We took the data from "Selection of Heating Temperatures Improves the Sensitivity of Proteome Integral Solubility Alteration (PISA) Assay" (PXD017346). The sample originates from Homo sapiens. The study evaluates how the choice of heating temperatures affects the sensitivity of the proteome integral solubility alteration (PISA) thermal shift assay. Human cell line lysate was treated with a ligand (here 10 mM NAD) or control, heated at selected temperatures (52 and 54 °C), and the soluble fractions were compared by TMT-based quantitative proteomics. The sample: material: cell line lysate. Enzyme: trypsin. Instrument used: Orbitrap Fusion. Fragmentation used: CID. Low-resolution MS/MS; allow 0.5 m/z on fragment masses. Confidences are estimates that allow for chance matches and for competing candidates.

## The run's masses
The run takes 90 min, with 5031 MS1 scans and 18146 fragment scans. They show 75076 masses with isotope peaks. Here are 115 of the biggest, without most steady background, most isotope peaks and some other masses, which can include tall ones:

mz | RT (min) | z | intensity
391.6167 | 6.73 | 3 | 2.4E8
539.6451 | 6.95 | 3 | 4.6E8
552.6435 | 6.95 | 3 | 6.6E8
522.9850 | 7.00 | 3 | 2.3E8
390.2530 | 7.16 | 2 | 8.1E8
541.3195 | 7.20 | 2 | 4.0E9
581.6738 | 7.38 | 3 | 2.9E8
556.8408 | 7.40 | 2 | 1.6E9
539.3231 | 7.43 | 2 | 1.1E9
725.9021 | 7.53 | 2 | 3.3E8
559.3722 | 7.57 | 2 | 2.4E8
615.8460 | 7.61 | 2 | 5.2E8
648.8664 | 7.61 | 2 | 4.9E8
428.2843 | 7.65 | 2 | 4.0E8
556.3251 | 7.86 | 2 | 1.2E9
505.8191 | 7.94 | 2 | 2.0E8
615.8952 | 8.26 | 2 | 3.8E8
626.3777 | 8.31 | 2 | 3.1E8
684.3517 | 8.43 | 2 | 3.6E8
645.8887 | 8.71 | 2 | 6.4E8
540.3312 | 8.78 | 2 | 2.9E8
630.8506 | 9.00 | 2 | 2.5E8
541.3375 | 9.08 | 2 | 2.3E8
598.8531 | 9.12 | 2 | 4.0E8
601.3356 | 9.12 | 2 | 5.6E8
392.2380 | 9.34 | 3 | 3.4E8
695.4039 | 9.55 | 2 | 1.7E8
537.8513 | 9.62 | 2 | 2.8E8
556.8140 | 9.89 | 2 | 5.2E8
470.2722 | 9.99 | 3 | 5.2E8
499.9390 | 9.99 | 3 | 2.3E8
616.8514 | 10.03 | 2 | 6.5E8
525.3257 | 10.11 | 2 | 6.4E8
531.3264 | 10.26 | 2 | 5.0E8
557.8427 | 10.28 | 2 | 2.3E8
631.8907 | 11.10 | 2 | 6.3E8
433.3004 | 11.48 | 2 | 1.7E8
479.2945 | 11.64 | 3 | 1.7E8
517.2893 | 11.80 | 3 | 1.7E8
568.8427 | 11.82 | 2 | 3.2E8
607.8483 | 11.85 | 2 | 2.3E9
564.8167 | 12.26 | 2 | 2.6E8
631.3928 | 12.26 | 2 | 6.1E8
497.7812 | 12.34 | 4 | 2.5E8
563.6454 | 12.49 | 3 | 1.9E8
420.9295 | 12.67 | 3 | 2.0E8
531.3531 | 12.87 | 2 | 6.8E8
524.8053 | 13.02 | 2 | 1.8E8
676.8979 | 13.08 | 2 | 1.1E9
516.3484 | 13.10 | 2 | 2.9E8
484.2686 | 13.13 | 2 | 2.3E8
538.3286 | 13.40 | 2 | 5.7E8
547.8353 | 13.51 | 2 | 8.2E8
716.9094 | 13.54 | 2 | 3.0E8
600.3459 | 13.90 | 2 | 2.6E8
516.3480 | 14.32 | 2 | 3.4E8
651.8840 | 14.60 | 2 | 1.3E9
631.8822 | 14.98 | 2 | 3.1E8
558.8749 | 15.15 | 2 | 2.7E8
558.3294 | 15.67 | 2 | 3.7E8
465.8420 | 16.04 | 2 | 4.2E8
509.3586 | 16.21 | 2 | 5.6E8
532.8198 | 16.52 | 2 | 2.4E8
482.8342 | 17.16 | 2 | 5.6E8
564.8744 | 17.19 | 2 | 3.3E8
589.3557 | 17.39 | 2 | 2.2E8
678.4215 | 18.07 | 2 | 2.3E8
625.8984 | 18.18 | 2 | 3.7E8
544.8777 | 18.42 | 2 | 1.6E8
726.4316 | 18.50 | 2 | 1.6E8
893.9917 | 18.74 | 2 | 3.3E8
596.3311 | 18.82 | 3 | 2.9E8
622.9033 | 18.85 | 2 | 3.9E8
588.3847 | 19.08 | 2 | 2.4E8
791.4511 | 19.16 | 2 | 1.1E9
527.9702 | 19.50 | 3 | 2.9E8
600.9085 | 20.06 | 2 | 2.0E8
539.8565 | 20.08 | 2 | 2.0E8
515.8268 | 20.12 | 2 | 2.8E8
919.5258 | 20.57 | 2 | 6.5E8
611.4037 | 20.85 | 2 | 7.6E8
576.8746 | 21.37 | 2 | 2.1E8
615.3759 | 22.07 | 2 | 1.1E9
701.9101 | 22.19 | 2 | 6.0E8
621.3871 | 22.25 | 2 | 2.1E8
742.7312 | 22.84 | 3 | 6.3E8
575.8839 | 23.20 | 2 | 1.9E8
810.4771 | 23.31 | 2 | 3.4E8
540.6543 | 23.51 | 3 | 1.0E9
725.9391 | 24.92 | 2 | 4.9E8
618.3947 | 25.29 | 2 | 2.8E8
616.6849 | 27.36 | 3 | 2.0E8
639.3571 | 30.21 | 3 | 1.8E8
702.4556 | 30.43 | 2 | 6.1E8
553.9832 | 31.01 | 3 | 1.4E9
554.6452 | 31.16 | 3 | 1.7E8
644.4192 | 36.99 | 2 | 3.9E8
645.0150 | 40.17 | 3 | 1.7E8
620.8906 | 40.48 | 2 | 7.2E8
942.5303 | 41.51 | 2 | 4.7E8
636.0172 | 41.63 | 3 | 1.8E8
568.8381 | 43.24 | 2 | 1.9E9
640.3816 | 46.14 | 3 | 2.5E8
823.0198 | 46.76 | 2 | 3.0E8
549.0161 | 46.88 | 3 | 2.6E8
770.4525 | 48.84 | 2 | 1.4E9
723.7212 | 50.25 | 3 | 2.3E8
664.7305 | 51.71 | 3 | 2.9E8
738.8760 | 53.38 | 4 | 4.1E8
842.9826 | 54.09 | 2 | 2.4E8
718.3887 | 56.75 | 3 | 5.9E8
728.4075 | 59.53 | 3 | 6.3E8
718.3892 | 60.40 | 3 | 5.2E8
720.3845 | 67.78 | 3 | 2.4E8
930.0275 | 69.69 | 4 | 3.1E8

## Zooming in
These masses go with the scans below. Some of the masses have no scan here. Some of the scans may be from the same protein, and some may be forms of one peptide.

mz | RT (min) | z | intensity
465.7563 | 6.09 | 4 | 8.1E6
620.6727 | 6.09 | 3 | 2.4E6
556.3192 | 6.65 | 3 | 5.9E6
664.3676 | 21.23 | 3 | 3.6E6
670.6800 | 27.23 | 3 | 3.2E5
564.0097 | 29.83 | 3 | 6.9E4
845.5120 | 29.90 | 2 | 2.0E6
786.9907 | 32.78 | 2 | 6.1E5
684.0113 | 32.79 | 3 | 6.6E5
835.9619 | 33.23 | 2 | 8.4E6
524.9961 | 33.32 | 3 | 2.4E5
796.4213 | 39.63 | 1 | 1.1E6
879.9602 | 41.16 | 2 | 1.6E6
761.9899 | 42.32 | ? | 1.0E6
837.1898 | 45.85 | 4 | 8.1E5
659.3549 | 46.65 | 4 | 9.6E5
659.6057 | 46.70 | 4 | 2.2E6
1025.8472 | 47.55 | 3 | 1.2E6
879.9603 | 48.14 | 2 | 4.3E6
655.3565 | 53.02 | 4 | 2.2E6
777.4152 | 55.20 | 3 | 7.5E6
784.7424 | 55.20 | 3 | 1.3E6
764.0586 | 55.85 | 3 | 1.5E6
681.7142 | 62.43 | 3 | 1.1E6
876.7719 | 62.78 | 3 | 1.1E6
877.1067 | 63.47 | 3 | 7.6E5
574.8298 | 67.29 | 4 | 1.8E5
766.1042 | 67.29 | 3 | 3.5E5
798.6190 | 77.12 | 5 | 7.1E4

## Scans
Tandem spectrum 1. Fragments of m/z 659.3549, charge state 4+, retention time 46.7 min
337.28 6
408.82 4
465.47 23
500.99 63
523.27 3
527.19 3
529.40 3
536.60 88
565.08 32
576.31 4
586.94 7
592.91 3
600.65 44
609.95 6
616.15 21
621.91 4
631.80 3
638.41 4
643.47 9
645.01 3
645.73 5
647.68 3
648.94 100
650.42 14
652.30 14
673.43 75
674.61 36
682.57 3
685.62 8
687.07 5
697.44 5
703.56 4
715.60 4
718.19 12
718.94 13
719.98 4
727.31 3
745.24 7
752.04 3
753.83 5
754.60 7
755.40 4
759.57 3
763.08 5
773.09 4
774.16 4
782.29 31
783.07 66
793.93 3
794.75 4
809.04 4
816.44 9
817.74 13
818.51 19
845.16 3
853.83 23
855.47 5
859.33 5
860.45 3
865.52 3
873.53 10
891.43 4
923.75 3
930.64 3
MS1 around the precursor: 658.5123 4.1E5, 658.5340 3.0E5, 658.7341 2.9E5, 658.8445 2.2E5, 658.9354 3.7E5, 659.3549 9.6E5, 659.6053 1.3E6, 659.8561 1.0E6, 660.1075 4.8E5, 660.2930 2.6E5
Assigned peaks: b12²⁺ = 648.94, y6 = 673.43, y6 iso1 = 674.61, y16²⁺ = 782.29, b7²⁺ or y9²⁺ = 465.47, y18²⁺ = 853.83, b4 = 616.15, y17²⁺ = 817.74, y14²⁺ = 718.19, b6 = 816.44, y15²⁺ = 753.83, y8 = 859.33, y5 = 576.31, y8 iso1 = 860.45, b3 = 529.40
First choice: (tmt)-LSVSSLLAAGAPM(ox)SSSASVPNLSSR
Est. probability: 99%
Source protein: E3 ubiquitin-protein ligase HECTD1 (HECTD1, Q9ULT8)

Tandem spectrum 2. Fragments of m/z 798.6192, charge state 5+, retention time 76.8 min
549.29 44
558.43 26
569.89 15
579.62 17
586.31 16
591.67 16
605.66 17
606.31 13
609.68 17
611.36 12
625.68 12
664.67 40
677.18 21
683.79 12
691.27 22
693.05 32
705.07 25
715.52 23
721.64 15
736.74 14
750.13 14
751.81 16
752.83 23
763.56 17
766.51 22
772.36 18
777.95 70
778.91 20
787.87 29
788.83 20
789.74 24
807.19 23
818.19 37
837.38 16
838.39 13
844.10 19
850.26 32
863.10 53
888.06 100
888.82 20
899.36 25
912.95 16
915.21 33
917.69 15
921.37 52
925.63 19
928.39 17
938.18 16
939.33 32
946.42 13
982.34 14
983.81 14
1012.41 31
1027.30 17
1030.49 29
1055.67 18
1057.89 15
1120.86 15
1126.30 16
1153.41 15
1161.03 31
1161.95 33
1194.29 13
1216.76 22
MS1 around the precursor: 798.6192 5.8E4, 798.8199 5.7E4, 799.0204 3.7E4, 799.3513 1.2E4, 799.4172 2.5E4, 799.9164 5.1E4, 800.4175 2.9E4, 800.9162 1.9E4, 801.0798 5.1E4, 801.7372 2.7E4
Assigned peaks: none made
First choice: unidentified

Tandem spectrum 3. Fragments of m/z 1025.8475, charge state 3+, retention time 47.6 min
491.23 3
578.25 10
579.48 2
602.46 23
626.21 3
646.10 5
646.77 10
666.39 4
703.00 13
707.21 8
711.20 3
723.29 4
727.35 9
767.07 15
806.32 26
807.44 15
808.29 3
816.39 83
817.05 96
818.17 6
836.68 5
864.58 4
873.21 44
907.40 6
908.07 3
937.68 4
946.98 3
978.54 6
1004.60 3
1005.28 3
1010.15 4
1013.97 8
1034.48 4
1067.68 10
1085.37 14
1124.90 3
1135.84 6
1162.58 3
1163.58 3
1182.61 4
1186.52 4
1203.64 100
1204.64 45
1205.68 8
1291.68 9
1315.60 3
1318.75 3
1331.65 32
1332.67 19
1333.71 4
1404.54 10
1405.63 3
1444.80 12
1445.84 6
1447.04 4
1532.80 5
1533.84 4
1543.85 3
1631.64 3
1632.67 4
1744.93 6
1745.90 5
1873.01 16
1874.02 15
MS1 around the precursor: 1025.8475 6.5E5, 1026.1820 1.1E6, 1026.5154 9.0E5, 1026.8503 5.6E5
Assigned peaks: y11 = 1203.64, b12²⁺ = 816.39, y11 iso1 = 1204.64, b13²⁺ = 873.21, y12 = 1331.65, b5 = 806.32, b3 or y11²⁺ = 602.46, y12 iso1 = 1332.67, b14 = 1873.01, b14 iso1 = 1874.02, b11²⁺ = 767.07, b5 iso1 = 807.44, b17²⁺ = 1085.37, b10²⁺ = 703.00, y13 = 1444.80, b10 = 1404.54, y5 = 578.25, b9 = 1291.68, y6 = 707.21, b13 = 1744.93, y8 = 907.40, y13 iso1 = 1445.84, y9 = 978.54, y20²⁺ = 1135.84, b11 = 1532.80, b13 iso1 = 1745.90, y15²⁺ = 836.68, b11 iso1 = 1533.84, y11-NH3 = 1186.52, y12²⁺ = 666.39, b7 = 1034.48, b12 iso1 = 1632.67, b10 iso1 = 1405.63, b8 = 1162.58, b12 = 1631.64, b8 iso1 = 1163.58, y14 = 1543.85, y4 = 491.23
First choice: (tmt)-QEDGFPMQELQVLQPQASLESSTQR
Est. probability: 99%
Source protein: Glutamine and serine-rich protein 1 (QSER1, Q2KHR3)

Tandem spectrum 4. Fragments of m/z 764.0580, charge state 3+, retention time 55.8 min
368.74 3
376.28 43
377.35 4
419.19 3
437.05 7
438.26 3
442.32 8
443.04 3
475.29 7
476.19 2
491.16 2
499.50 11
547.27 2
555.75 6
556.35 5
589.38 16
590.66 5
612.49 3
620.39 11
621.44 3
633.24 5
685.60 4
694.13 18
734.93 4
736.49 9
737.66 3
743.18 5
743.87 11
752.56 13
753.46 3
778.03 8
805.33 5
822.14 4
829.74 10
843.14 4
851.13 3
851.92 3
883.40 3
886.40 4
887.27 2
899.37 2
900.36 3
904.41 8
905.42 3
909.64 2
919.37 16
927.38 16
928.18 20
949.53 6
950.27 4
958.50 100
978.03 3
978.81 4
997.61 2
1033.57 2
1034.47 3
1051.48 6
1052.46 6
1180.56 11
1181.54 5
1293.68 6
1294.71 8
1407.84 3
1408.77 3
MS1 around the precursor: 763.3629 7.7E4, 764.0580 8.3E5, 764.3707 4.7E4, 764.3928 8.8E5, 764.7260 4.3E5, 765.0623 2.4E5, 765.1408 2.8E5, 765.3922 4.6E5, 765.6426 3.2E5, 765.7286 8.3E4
Assigned peaks: y1 = 376.28, y9²⁺ = 694.13, y3 = 589.38, y14²⁺ = 927.38, y6²⁺ = 499.50, y8²⁺ = 620.39, b11 = 1180.56, y10²⁺ = 743.87, y12²⁺ = 829.74, y4 = 736.49, b14²⁺ = 778.03, b9 = 904.41, y5²⁺ = 442.32, y2 = 475.29, b12 = 1293.68, b10 = 1051.48, b8 = 805.33, b6 = 633.24, b11 iso1 = 1181.54, b9-H2O = 886.40, y1 iso1 = 377.35, y4 iso1 = 737.66, b4-H2O = 419.19, y5 = 883.40, y4²⁺ = 368.74, y15²⁺ = 978.03, b9 iso1 = 905.42, y2 iso1 = 476.19, b9-H2O iso1 = 887.27, y6 = 997.61, b16-H2O²⁺ = 899.37
First choice: TSFTPVGDVFELNFM(ox)NVK(tmt)
Est. probability: 99%
Source protein: Dolichyl-diphosphooligosaccharide--protein glycosyltransferase subunit 2 (RPN2, P04844)

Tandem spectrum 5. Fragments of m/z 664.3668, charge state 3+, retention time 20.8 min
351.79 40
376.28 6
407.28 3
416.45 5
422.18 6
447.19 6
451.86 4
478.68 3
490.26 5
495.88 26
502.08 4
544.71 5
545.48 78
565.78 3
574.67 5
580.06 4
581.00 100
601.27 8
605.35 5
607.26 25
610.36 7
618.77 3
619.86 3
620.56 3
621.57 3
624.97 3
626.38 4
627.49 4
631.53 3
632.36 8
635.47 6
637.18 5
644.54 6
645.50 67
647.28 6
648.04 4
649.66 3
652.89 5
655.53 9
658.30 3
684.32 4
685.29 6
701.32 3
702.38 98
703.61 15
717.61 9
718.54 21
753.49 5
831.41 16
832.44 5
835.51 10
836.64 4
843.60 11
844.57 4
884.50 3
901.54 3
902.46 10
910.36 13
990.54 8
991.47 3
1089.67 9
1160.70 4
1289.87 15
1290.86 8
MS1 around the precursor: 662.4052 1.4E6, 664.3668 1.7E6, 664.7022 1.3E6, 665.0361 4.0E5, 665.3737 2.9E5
Assigned peaks: b9²⁺ = 581.00, y4 = 702.38, b8²⁺ = 545.48, b10²⁺ = 645.50, y4²⁺ = 351.79, b7²⁺ = 495.88, y5 = 831.41, b10 = 1289.87, b6 = 843.60, y6 = 902.46, b8 = 1089.67, b10 iso1 = 1290.86, b7 = 990.54, y1 = 376.28, y5 iso1 = 832.44, y3 = 605.35, y2 = 490.26, b9 = 1160.70, b6 iso1 = 844.57, b7 iso1 = 991.47, y6-H2O = 884.50
First choice: (tmt)-TGQEVVFVAEPDNK(tmt)
Est. probability: 99%
Source protein: Dolichyl-diphosphooligosaccharide--protein glycosyltransferase subunit 2 (RPN2, P04844)

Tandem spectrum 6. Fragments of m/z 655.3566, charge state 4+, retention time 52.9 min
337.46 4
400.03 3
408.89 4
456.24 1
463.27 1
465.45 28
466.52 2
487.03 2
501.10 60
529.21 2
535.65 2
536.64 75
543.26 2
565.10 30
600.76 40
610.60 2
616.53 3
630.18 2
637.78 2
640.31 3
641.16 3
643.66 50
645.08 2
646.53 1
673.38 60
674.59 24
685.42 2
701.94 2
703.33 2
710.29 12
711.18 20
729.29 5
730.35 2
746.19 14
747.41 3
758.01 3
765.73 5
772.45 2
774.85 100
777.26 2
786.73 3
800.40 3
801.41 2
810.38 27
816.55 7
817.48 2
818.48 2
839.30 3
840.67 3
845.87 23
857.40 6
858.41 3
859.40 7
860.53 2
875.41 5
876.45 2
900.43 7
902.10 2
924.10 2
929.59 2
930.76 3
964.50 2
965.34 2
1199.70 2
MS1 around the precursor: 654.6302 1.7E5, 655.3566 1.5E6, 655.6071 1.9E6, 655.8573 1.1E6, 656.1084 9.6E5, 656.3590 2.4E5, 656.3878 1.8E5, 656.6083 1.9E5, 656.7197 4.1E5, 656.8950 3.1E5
Relative to scan 1, this peptide measures about 15.99 Da lighter. The peaks in common include scan 1's b4, b6, y6 and y8. Moved by the same mass, divided by the ion's charge: that scan's y14²⁺ to 710.29, y15²⁺ to 746.19, y18²⁺ to 845.87.
Assigned peaks: y16²⁺ = 774.85, b9²⁺ = 536.64, b8²⁺ or a3 = 501.10, y6 = 673.38, b10²⁺ = 565.10, b7²⁺ = 465.45, y17²⁺ = 810.38, y18²⁺ = 845.87, y15²⁺ = 746.19, y14²⁺ = 710.29, b6 = 816.55, y8 = 859.40, b14²⁺ = 758.01, b4 = 616.53, y8 iso1 = 860.53, b7 = 929.59, b5-H2O = 685.42, y7 = 772.45, b6 iso1 = 817.48
First choice: (tmt)-LSVSSLLAAGAPMSSSASVPNLSSR
Est. probability: 99%
Source protein: E3 ubiquitin-protein ligase HECTD1 (HECTD1, Q9ULT8)

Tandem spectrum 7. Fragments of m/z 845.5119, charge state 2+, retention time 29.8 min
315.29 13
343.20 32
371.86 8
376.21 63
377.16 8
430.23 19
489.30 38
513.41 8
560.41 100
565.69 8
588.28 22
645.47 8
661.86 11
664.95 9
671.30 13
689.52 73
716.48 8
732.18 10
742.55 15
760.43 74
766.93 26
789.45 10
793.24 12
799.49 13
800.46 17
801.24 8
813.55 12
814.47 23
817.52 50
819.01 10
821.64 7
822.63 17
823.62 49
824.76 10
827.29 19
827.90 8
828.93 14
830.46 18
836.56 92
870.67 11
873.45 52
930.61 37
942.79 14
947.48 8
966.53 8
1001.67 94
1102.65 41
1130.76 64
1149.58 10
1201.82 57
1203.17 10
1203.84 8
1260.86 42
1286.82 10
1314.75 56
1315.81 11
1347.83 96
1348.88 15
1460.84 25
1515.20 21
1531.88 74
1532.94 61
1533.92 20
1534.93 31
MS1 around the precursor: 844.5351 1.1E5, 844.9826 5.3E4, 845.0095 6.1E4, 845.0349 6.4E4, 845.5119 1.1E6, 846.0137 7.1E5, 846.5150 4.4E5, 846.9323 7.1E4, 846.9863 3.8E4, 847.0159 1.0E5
Assigned peaks: y3 = 560.41, y11 = 1347.83, y7 = 1001.67, precursor-H2O²⁺ = 836.56, b6 = 760.43, y4 or b5 = 689.52, b9 = 1130.76, y1 = 376.21, b10 = 1201.82, b11 = 1314.75, b7 = 873.45, y5 = 817.52, y10 = 1260.86, y8 = 1102.65, y2 = 489.30, y6 = 930.61, b1 = 343.20, b4 = 588.28, b2 = 430.23, y5-NH3 = 800.46, y11 iso1 = 1348.88, b6-H2O = 742.55, y5-H2O = 799.49, a1 = 315.29, b5-H2O = 671.30, b11 iso1 = 1315.81, a11 = 1286.82, y9 = 1203.84, y1 iso1 = 377.16
First choice: (tmt)-ISGTTALQEALK(tmt)
Est. probability: 99%
Source protein: CAP-Gly domain-containing linker protein 1 (CLIP1, P30622) (or a close relative)

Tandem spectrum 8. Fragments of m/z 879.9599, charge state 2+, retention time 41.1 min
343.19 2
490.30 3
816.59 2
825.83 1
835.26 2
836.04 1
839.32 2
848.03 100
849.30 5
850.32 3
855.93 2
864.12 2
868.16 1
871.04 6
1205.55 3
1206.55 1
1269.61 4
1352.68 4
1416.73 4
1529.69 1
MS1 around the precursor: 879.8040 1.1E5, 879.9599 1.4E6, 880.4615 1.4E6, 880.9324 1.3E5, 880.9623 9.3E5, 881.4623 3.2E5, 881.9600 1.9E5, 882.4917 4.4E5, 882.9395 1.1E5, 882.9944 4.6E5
Assigned peaks: precursor-H2O²⁺ = 871.04, y11 = 1416.73, y10 = 1269.61, b9-NH3 = 1352.68, b2 = 490.30, b1 = 343.19
First choice: (tmt)-IFPYEM(ox)LMVTNR
Est. probability: 35%
Other candidates: (tmt)-IFPYEMLM(ox)VTNR, 25%; another sequence or form, 40%
Source protein: Actin-binding LIM protein 1 (ABLIM1, O14639), if the peptide is right

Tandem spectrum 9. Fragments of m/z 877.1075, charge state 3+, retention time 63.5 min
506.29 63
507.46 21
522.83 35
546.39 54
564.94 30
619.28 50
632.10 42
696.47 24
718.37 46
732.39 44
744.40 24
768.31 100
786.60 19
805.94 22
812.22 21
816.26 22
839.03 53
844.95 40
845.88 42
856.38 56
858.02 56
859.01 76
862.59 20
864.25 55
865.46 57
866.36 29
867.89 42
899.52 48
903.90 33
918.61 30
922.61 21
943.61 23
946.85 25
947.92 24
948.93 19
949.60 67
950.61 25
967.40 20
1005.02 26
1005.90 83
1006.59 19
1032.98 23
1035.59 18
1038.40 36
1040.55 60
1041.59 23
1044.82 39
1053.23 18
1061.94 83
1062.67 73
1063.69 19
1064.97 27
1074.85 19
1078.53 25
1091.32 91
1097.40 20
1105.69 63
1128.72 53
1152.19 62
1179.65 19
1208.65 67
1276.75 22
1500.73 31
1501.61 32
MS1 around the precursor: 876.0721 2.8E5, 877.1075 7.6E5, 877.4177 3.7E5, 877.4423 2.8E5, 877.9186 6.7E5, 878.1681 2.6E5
Assigned peaks: b17²⁺ = 1061.94, b16²⁺ or y18²⁺ = 1005.90, b8 = 1062.67, y4 = 506.29, b18²⁺ = 1105.69, y15²⁺ = 856.38, b13²⁺ = 864.25, y10 = 1128.72, y5 or b3 = 619.28, b14²⁺ = 899.52, b4 or y12²⁺ = 718.37, y6 = 732.39, b11 iso1 = 1501.61, b11 = 1500.73, y10²⁺ = 564.94, b6 = 918.61, y4 iso1 = 507.46, b8 iso1 = 1063.69, b17-H2O²⁺ = 1053.23
First choice: (tmt)-NQFVSLGSMC(cam)FPEAVLLSDER with an M+1 precursor
Est. probability: 90%
Source protein: Glutamine and serine-rich protein 1 (QSER1, Q2KHR3)

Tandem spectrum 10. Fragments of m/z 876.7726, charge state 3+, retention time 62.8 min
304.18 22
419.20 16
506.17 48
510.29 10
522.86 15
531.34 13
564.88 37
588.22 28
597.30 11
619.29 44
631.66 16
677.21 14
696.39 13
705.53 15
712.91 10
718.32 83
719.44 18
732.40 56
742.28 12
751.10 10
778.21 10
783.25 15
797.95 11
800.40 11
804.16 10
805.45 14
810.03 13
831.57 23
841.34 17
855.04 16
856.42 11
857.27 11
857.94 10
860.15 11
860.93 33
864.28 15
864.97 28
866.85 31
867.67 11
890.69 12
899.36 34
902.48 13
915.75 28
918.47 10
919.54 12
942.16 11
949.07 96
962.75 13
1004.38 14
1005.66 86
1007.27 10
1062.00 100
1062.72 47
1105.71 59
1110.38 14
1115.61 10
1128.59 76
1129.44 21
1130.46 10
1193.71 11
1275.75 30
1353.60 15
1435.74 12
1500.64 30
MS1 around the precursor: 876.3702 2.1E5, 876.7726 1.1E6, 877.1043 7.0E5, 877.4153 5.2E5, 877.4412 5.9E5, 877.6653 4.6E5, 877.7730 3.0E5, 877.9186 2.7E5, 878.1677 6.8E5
Assigned peaks: b17²⁺ = 1062.00, b15²⁺ = 949.07, y18²⁺ or b16²⁺ = 1005.66, b4 or y12²⁺ = 718.32, y10 = 1128.59, b18²⁺ = 1105.71, y6 = 732.40, y4 = 506.17, y5 or b3 = 619.29, y10²⁺ = 564.88, b14²⁺ = 899.36, y11 = 1275.75, b11 = 1500.64, y7 = 831.57, y2 = 304.18, y10 iso1 = 1129.44, b13-H2O²⁺ = 855.04, y3 = 419.20, b10 = 1353.60, b13²⁺ = 864.28, b10²⁺ = 677.21, b5 = 805.45, y8 = 902.48, y12 = 1435.74, b9 = 1193.71, b6 = 918.47, b11²⁺ = 751.10
First choice: (tmt)-NQFVSLGSMC(cam)FPEAVLLSDER
Est. probability: 99%
Source protein: Glutamine and serine-rich protein 1 (QSER1, Q2KHR3)

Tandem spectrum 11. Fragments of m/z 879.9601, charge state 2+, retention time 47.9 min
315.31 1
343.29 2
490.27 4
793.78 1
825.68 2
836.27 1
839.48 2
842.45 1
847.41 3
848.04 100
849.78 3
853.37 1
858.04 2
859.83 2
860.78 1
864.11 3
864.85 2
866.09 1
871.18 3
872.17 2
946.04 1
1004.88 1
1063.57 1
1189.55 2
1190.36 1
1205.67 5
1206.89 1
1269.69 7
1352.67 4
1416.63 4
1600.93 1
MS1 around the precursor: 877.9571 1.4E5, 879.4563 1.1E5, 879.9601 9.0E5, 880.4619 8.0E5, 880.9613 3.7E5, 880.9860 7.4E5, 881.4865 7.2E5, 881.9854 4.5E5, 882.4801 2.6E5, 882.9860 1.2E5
Assigned peaks: y10 = 1269.69, b2 = 490.27, y11 = 1416.63, b9-NH3 = 1352.67, precursor-H2O²⁺ = 871.18, b1 = 343.29, a1 = 315.31
First choice: (tmt)-IFPYEM(ox)LMVTNR
Est. probability: 35%
Other candidates: (tmt)-IFPYEMLM(ox)VTNR, 25%; another sequence or form, 40%
Source protein: Actin-binding LIM protein 1 (ABLIM1, O14639), if the peptide is right

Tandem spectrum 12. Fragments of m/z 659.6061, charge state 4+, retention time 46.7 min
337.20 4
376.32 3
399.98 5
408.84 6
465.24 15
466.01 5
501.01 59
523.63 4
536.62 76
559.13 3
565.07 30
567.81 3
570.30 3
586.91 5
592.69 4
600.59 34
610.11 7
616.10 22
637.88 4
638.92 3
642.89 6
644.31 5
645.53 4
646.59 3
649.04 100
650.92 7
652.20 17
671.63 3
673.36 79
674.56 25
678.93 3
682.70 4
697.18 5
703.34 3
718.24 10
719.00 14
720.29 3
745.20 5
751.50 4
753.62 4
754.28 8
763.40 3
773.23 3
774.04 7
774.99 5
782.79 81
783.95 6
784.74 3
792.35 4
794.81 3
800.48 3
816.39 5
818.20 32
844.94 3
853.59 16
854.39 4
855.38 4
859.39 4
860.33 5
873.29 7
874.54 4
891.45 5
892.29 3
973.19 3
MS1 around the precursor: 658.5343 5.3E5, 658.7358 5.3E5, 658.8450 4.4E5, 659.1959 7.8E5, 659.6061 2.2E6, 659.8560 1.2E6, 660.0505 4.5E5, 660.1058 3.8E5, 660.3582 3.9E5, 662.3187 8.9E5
Assigned peaks: b12²⁺ = 649.04, y16²⁺ = 782.79, y6 = 673.36, b9²⁺ = 536.62, b11²⁺ = 600.59, y17²⁺ = 818.20, b10²⁺ = 565.07, y6 iso1 = 674.56, y18²⁺ = 853.59, y14²⁺ = 718.24, y15²⁺ or y7-H2O = 754.28, b6 = 816.39, y8 = 859.39, b5 = 703.34
First choice: (tmt)-LSVSSLLAAGAPM(ox)SSSASVPNLSSR with an M+1 precursor
Est. probability: 90%
Source protein: E3 ubiquitin-protein ligase HECTD1 (HECTD1, Q9ULT8)

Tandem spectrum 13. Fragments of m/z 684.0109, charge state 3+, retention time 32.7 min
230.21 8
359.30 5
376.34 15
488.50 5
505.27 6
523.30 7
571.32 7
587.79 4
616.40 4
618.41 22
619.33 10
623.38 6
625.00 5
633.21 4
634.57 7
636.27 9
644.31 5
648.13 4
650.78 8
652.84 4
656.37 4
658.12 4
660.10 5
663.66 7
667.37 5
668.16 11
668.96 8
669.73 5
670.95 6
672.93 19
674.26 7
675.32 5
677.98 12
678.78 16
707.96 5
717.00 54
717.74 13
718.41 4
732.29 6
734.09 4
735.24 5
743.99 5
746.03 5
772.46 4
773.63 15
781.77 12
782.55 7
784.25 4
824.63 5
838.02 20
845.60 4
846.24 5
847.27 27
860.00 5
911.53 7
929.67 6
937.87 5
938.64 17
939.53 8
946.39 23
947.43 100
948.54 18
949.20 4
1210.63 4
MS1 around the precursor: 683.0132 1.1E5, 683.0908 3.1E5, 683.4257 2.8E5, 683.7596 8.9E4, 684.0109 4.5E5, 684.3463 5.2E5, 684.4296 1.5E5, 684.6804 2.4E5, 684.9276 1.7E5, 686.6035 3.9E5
Assigned peaks: b10²⁺ = 717.00, y3 = 618.41, b11²⁺ = 773.63, y1 = 376.34, y10²⁺ = 717.74, precursor-H2O³⁺ = 677.98, y11²⁺ = 781.77, y3 iso1 = 619.33, y6 = 929.67, y2 = 505.27, y9²⁺ = 644.31, b3 = 616.40
First choice: (tmt)-EEQFNMLSSDLEK(tmt) + a sodium ion in place of a proton (+21.982 Da) (site open)
Est. probability: 90%
Source protein: CAP-Gly domain-containing linker protein 1 (CLIP1, P30622)

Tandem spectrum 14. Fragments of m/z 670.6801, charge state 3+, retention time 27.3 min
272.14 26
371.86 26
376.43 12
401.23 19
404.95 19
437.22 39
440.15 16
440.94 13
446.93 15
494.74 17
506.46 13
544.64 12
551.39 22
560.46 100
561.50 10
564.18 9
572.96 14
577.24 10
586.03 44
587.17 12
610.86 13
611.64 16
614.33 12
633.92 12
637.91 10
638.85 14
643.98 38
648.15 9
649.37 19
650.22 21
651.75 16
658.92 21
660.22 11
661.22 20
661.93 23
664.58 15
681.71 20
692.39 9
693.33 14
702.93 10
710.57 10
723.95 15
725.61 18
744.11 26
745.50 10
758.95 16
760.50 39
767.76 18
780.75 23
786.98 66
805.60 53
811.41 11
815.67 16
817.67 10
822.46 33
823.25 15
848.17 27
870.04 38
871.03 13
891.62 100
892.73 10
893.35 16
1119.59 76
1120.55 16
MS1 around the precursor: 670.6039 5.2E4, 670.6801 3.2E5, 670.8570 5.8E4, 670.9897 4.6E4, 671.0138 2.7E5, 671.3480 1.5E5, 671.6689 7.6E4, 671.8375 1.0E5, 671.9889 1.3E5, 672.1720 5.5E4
Assigned peaks: b7 = 891.62, y9²⁺ = 560.46, y9 = 1119.59, b13²⁺ = 805.60, b10-H2O²⁺ = 586.03, b6-H2O = 760.50, b14²⁺ = 870.04, y6 = 822.46, y2 = 272.14, y3 = 401.23, b8²⁺ = 494.74, y9 iso1 = 1120.55, b12²⁺ = 723.95, y5 = 693.33, b7 iso1 = 892.73
First choice: (tmt)-TVSSSSLPSLEEYEPR
Est. probability: 90%
Source protein: Probable helicase with zinc finger domain (HELZ, P42694)

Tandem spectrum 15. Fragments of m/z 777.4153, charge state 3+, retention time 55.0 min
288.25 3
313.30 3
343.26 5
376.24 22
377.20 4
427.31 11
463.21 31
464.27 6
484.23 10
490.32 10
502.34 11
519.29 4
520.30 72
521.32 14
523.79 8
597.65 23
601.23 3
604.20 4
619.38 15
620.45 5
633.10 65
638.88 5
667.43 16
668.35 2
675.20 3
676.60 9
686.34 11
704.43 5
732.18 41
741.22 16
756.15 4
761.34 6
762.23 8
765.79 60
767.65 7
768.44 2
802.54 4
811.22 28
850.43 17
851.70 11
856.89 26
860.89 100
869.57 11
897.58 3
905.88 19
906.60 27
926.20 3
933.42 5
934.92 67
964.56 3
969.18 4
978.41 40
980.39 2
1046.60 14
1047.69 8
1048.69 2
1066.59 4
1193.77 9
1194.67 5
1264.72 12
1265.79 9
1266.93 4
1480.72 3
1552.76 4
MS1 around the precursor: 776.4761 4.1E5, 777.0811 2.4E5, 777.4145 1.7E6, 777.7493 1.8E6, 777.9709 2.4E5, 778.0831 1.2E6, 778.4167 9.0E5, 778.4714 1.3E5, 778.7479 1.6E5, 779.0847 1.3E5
Assigned peaks: y3 = 520.30, b15²⁺ = 934.92, b9²⁺ = 633.10, b11-H2O²⁺ = 732.18, b16²⁺ = 978.41, y2 = 463.21, b13²⁺ = 856.89, b8²⁺ = 597.65, y1 = 376.24, b14²⁺ = 905.88, y6 = 850.43, b11²⁺ = 741.22, b10-H2O²⁺ = 667.43, y4 = 619.38, y3 iso1 = 521.32, b7 = 1046.60, b9 = 1264.72, y3-H2O = 502.34, b2 = 490.32, b9 iso1 = 1265.79, b10²⁺ = 676.60, b8 = 1193.77, b7²⁺ = 523.79, b7 iso1 = 1047.69, y5-H2O = 761.34, y2 iso1 = 464.27, b8 iso1 = 1194.67, y4 iso1 = 620.45, b6 = 933.42, b1 = 343.26, b16-H2O²⁺ = 969.18, y1 iso1 = 377.20, b5 = 802.54, y8 = 1066.59, b11 = 1480.72
First choice: (tmt)-LFPNTMLFASEAC(cam)VGSK(tmt)
Est. probability: 99%
Source protein: Lysosomal acid glucosylceramidase (GBA1, P04062)

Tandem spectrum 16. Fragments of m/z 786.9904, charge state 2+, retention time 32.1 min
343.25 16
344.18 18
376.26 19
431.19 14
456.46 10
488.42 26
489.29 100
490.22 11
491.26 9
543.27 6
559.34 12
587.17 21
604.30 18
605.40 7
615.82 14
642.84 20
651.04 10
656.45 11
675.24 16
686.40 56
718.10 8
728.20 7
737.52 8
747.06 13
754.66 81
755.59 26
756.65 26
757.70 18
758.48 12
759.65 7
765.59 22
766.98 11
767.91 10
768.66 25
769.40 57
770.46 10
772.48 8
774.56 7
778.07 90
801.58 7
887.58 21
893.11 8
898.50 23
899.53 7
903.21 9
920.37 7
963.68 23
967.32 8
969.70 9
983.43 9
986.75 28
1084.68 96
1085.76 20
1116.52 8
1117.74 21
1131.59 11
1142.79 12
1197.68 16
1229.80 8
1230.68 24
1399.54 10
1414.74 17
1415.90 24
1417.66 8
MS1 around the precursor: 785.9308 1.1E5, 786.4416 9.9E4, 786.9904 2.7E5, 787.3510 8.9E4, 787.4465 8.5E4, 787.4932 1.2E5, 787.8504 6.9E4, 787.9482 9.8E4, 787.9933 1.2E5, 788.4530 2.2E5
Assigned peaks: y2 = 489.29, b9 = 1084.68, precursor-H2O²⁺ = 778.07, b5 = 686.40, y7 = 986.75, b3 = 488.42, b7 = 898.50, b4 = 587.17, y6 = 887.58, y1 = 376.26, b1 = 344.18, y3 = 604.30, y4 = 675.24, b10 = 1197.68, b2 = 431.19, a4 = 559.34, y9 = 1142.79, y2 iso1 = 490.22, b8 or y7-NH3 = 969.70, y10 = 1229.80, b7 iso1 = 899.53, y3 iso1 = 605.40, y8²⁺ = 543.27
First choice: (tmt)-NSGVVVLADLK(tmt)
Est. probability: 99%
Source protein: Copine-7 (CPNE7, Q9UBL6)

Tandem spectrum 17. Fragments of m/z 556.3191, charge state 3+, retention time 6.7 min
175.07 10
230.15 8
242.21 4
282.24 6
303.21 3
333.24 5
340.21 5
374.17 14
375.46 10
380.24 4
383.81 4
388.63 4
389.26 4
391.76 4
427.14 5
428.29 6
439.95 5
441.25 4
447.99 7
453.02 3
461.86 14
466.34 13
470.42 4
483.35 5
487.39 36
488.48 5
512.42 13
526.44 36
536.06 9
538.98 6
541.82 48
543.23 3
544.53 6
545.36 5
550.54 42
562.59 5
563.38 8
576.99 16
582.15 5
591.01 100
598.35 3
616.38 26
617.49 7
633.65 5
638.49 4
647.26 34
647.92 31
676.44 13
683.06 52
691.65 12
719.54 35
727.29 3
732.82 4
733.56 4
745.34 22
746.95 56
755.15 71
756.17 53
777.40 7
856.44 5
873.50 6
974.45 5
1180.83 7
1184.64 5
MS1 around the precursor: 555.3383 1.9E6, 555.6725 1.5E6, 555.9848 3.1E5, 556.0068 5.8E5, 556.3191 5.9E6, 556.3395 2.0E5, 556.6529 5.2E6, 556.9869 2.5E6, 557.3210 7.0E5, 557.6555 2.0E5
Assigned peaks: b8²⁺ = 591.01, b11²⁺ = 746.95, b10²⁺ = 683.06, precursor-H2O³⁺ = 550.54, b7²⁺ = 526.44, y4 = 487.39, b9²⁺ = 647.26, y5 = 616.38, y6 = 745.34, y3 = 374.17, b6²⁺ = 461.86, b4-NH3 = 676.44, b2-NH3 = 466.34, y1 = 175.07, b3-NH3 = 563.38, b5-NH3 = 777.40, y5 iso1 = 617.49, y7 = 873.50, y10 = 1184.64, y4 iso1 = 488.48, y8 = 974.45, b2 = 483.35, b2²⁺ = 242.21, y2 = 303.21, y6-H2O = 727.29, y5-H2O = 598.35
First choice: (tmt)-PRPLTQEEIAQR
Est. probability: 99%
Source protein: Elongation factor-like GTPase 1 (EFL1, Q7Z2Z2)

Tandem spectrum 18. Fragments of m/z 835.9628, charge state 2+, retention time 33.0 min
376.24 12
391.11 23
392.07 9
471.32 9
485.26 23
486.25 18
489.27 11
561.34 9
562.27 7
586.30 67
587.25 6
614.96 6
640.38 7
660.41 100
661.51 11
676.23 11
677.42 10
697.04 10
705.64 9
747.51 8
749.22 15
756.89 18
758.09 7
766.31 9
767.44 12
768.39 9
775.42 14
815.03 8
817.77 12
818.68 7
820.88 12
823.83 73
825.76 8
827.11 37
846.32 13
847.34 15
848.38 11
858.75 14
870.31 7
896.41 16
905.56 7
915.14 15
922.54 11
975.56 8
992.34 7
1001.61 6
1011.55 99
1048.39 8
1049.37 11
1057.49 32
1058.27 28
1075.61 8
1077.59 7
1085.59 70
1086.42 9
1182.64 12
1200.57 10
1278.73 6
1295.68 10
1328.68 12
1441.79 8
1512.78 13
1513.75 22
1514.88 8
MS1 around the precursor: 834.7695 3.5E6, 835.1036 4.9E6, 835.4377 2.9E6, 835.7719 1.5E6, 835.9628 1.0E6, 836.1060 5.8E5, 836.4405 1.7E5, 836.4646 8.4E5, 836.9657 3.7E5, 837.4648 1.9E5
Assigned peaks: y4 = 660.41, b6 = 1011.55, y7 = 1085.59, b3 = 586.30, precursor-H2O²⁺ = 827.11, b5 = 896.41, y5 = 775.42, b8 = 1182.64, y9 = 1328.68, y1 = 376.24, y2 = 489.27, y6 = 922.54, y4 iso1 = 661.51, y8 = 1200.57, b9 = 1295.68, b2 = 471.32, y7 iso1 = 1086.42, y6-NH3 = 905.56, b3 iso1 = 587.25, b9-NH3 = 1278.73
First choice: (tmt)-LQDYFDGNLK(tmt)
Est. probability: 99%
Source protein: Protein disulfide-isomerase A3 (PDIA3, P30101)

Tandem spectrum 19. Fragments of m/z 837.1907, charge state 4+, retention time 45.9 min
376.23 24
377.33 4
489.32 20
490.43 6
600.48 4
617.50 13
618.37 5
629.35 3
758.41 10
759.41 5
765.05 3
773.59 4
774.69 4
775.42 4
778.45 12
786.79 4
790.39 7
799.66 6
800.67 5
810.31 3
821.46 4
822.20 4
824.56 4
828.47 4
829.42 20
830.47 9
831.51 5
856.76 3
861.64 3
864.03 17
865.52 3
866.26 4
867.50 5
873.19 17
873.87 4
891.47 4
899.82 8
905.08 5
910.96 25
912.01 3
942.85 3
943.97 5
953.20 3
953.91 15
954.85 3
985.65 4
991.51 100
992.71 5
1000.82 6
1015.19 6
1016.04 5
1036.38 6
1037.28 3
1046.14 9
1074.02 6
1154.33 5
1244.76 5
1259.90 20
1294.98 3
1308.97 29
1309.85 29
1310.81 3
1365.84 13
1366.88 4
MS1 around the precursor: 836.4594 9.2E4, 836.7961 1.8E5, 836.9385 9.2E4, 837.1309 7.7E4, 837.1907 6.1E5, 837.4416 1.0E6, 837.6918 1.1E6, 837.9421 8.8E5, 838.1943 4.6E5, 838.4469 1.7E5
Assigned peaks: y15-H2O²⁺ or y15-NH3²⁺ = 991.51, b21²⁺ = 1308.97, y1 = 376.23, b6 = 829.42, y2 = 489.32, y3 = 617.50, b5 = 758.41, b6 iso1 = 830.47, y2 iso1 = 490.43, y3 iso1 = 618.37, b5 iso1 = 759.41, y1 iso1 = 377.33
First choice: (tmt)-LSQTVAPNC(cam)FNSSINNIHEMEIQLK(tmt)
Est. probability: 90%
Source protein: Centrosomal protein of 55 kDa (CEP55, Q53EZ4)

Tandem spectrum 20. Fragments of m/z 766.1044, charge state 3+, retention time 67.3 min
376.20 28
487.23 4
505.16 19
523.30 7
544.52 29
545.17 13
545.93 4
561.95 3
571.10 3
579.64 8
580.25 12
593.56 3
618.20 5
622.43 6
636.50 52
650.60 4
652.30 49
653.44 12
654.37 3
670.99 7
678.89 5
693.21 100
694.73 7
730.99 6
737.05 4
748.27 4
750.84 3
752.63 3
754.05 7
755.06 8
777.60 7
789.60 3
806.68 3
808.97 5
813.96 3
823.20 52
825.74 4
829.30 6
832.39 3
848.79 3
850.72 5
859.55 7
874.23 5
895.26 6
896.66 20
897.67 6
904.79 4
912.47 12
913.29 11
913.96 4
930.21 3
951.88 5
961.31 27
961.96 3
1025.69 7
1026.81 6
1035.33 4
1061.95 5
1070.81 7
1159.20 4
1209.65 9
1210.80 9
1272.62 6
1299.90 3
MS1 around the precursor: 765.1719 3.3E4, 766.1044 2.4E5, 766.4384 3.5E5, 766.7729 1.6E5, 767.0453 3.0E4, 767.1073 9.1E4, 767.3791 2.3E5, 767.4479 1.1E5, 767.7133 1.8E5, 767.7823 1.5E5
Assigned peaks: b10²⁺ = 693.21, b9²⁺ = 636.50, b12²⁺ = 823.20, y3 = 652.30, b7²⁺ = 544.52, y1 = 376.20, b14²⁺ = 961.31, b13²⁺ = 896.66, y2 = 505.16, b8²⁺ = 580.25, y3 iso1 = 653.44, y5 = 912.47, y8 = 1209.65, y8 iso1 = 1210.80, y6 = 1025.69
First choice: (tmt)-SQREELDAILFIFEK(tmt)
Est. probability: 99%
Source protein: Ral GTPase-activating protein subunit alpha-1 (RALGAPA1, Q6GYQ0)

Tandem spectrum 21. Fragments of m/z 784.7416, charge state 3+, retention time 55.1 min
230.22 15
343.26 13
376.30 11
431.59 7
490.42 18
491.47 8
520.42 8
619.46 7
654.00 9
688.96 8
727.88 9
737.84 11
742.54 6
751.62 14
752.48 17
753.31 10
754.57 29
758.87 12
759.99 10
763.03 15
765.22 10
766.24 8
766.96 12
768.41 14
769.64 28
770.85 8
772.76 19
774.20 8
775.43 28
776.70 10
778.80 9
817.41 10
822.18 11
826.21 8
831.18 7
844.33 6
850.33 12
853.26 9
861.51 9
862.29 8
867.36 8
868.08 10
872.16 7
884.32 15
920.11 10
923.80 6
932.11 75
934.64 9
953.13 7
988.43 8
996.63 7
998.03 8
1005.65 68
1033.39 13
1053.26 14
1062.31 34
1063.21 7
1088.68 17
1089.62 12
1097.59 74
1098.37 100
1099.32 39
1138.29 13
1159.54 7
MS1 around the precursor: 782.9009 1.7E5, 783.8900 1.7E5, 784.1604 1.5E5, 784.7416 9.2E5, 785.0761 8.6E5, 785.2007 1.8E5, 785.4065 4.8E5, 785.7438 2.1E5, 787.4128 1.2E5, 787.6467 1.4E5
Compared with scan 15, this peptide measures about 21.98 Da heavier. The peaks in common include scan 15's b1, b2, y1, y3, y4 and y6. Shifted by that mass: scan 15's y8 to 1088.68.
Assigned peaks: y15²⁺ = 932.11, y16²⁺ = 1005.65, b2 = 490.42, y8 = 1088.68, b1 = 343.26, y6 = 850.33, y8 iso1 = 1089.62, y1 = 376.30, y10²⁺ = 654.00, y3 = 520.42, b13²⁺ = 867.36, y9 = 1159.54, y4 = 619.46, y16-H2O²⁺ = 996.63
First choice: (tmt)-LFPNTMLFASEAC(cam)VGSK(tmt) plus a sodium ion in place of a proton (+21.982 Da), site not determined
Est. probability: 90%
Source protein: Lysosomal acid glucosylceramidase (GBA1, P04062)

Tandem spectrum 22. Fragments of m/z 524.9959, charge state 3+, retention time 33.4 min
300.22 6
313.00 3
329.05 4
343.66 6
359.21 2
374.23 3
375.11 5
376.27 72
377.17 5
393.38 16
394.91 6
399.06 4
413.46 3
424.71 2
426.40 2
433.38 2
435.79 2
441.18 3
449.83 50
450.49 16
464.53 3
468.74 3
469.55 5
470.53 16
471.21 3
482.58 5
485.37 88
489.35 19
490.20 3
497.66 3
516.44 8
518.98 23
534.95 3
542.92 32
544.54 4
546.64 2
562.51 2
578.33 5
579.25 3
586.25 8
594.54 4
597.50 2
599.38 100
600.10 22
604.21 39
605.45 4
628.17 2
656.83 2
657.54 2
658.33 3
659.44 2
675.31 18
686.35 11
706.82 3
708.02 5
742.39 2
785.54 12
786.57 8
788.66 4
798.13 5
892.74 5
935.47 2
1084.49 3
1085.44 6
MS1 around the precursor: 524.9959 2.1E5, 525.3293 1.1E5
Same neutral mass as scan 16, in a different charge state. The peaks in common include scan 16's b5, b9, y1, y2, y3 and y4.
Assigned peaks: b10²⁺ = 599.38, b8²⁺ = 485.37, y1 = 376.27, b7²⁺ = 449.83, y3 = 604.21, b9²⁺ = 542.92, precursor-H2O³⁺ = 518.98, y2 = 489.35, y4 = 675.31, b6²⁺ = 393.38, b6 = 785.54, b5 = 686.35, b6 iso1 = 786.57, y5²⁺ = 394.91, y1 iso1 = 377.17, y2 iso1 = 490.20, b9 = 1084.49
First choice: (tmt)-NSGVVVLADLK(tmt)
Est. probability: 99%
Source protein: Copine-7 (CPNE7, Q9UBL6)

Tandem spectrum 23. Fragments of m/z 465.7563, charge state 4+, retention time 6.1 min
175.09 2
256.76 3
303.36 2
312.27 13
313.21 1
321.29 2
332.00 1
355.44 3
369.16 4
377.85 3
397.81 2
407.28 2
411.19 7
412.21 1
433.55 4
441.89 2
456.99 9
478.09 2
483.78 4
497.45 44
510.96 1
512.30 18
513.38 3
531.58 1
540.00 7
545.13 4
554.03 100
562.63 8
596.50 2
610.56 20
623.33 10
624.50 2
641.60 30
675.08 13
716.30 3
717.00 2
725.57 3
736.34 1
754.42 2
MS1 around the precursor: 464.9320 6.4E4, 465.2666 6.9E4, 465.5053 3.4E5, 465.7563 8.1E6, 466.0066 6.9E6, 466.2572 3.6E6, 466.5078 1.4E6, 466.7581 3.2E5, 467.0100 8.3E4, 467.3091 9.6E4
Assigned peaks: b9²⁺ = 554.03, b8²⁺ = 497.45, y5 = 641.60, b10²⁺ = 610.56, y4 = 512.30, y2 = 312.27, b11²⁺ = 675.08, y5-H2O = 623.33, y10²⁺ = 562.63, y3 = 411.19, b7²⁺ = 433.55, y4²⁺ = 256.76, b12²⁺ = 725.57, y4 iso1 = 513.38, y6²⁺ = 377.85, y5²⁺ = 321.29, y5-H2O iso1 = 624.50, y1 = 175.09, y3 iso1 = 412.21
First choice: (tmt)-QGQGHGAQLLETVHR
Est. probability: 99%
Source protein: Histone acetyltransferase type B catalytic subunit (HAT1, O14929)

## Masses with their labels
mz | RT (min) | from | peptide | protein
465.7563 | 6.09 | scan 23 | (tmt)-QGQGHGAQLLETVHR | HAT1
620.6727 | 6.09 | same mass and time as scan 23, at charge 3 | (tmt)-QGQGHGAQLLETVHR | HAT1
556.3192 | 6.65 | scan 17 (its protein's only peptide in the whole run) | (tmt)-PRPLTQEEIAQR | EFL1 (rests on one peptide)
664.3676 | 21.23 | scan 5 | (tmt)-TGQEVVFVAEPDNK(tmt) | RPN2
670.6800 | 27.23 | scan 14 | (tmt)-TVSSSSLPSLEEYEPR | HELZ
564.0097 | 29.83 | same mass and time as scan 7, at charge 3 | (tmt)-ISGTTALQEALK(tmt) | CLIP1 (or a close relative)
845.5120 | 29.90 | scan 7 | (tmt)-ISGTTALQEALK(tmt) | CLIP1 (or a close relative)
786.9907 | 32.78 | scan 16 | (tmt)-NSGVVVLADLK(tmt) | CPNE7
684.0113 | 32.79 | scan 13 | (tmt)-EEQFNMLSSDLEK(tmt) with a sodium ion in place of a proton (+21.982 Da) (unlocalised) | CLIP1
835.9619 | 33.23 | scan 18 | (tmt)-LQDYFDGNLK(tmt) | PDIA3
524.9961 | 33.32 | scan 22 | (tmt)-NSGVVVLADLK(tmt) | CPNE7
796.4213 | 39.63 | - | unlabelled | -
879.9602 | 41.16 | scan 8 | (tmt)-IFPYEM(ox)LMVTNR (only a guess) | ABLIM1, if the peptide is right
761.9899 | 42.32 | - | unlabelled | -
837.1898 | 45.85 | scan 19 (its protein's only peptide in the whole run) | (tmt)-LSQTVAPNC(cam)FNSSINNIHEMEIQLK(tmt) | CEP55 (rests on one peptide)
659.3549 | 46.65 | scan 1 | (tmt)-LSVSSLLAAGAPM(ox)SSSASVPNLSSR | HECTD1
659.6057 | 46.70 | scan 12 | (tmt)-LSVSSLLAAGAPM(ox)SSSASVPNLSSR with an M+1 precursor | HECTD1
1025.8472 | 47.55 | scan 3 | (tmt)-QEDGFPMQELQVLQPQASLESSTQR | QSER1
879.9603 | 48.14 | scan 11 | (tmt)-IFPYEM(ox)LMVTNR (only a guess) | ABLIM1, if the peptide is right
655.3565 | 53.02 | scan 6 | (tmt)-LSVSSLLAAGAPMSSSASVPNLSSR | HECTD1
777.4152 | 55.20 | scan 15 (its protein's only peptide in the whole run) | (tmt)-LFPNTMLFASEAC(cam)VGSK(tmt) | GBA1 (rests on one peptide)
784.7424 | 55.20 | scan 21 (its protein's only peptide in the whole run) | (tmt)-LFPNTMLFASEAC(cam)VGSK(tmt), carrying a sodium ion in place of a proton (+21.982 Da) at an undetermined site | GBA1 (rests on one peptide)
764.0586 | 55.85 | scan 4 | TSFTPVGDVFELNFM(ox)NVK(tmt) | RPN2
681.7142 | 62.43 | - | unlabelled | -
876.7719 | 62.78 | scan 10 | (tmt)-NQFVSLGSMC(cam)FPEAVLLSDER | QSER1
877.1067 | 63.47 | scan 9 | (tmt)-NQFVSLGSMC(cam)FPEAVLLSDER with an M+1 precursor | QSER1
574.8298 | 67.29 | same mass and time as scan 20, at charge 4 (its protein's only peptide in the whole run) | (tmt)-SQREELDAILFIFEK(tmt) | RALGAPA1 (rests on one peptide)
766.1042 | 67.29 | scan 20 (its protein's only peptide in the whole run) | (tmt)-SQREELDAILFIFEK(tmt) | RALGAPA1 (rests on one peptide)
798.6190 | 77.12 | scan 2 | unlabelled | -

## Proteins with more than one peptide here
- Scans 3, 9 and 10: 2 peptides of Glutamine and serine-rich protein 1 (QSER1, Q2KHR3). These scans cover residues 560-584 and 825-845 of its 1735 residues.
- Scans 4 and 5: 2 peptides of Dolichyl-diphosphooligosaccharide--protein glycosyltransferase subunit 2 (RPN2, P04844). These scans cover residues 323-340 and 443-456 of its 631 residues.
- Scans 7 and 13: 2 peptides of CAP-Gly domain-containing linker protein 1 (CLIP1, P30622). These scans cover residues 347-358 and 885-897 of its 1438 residues. 1 of the peptides could also come from a close relative.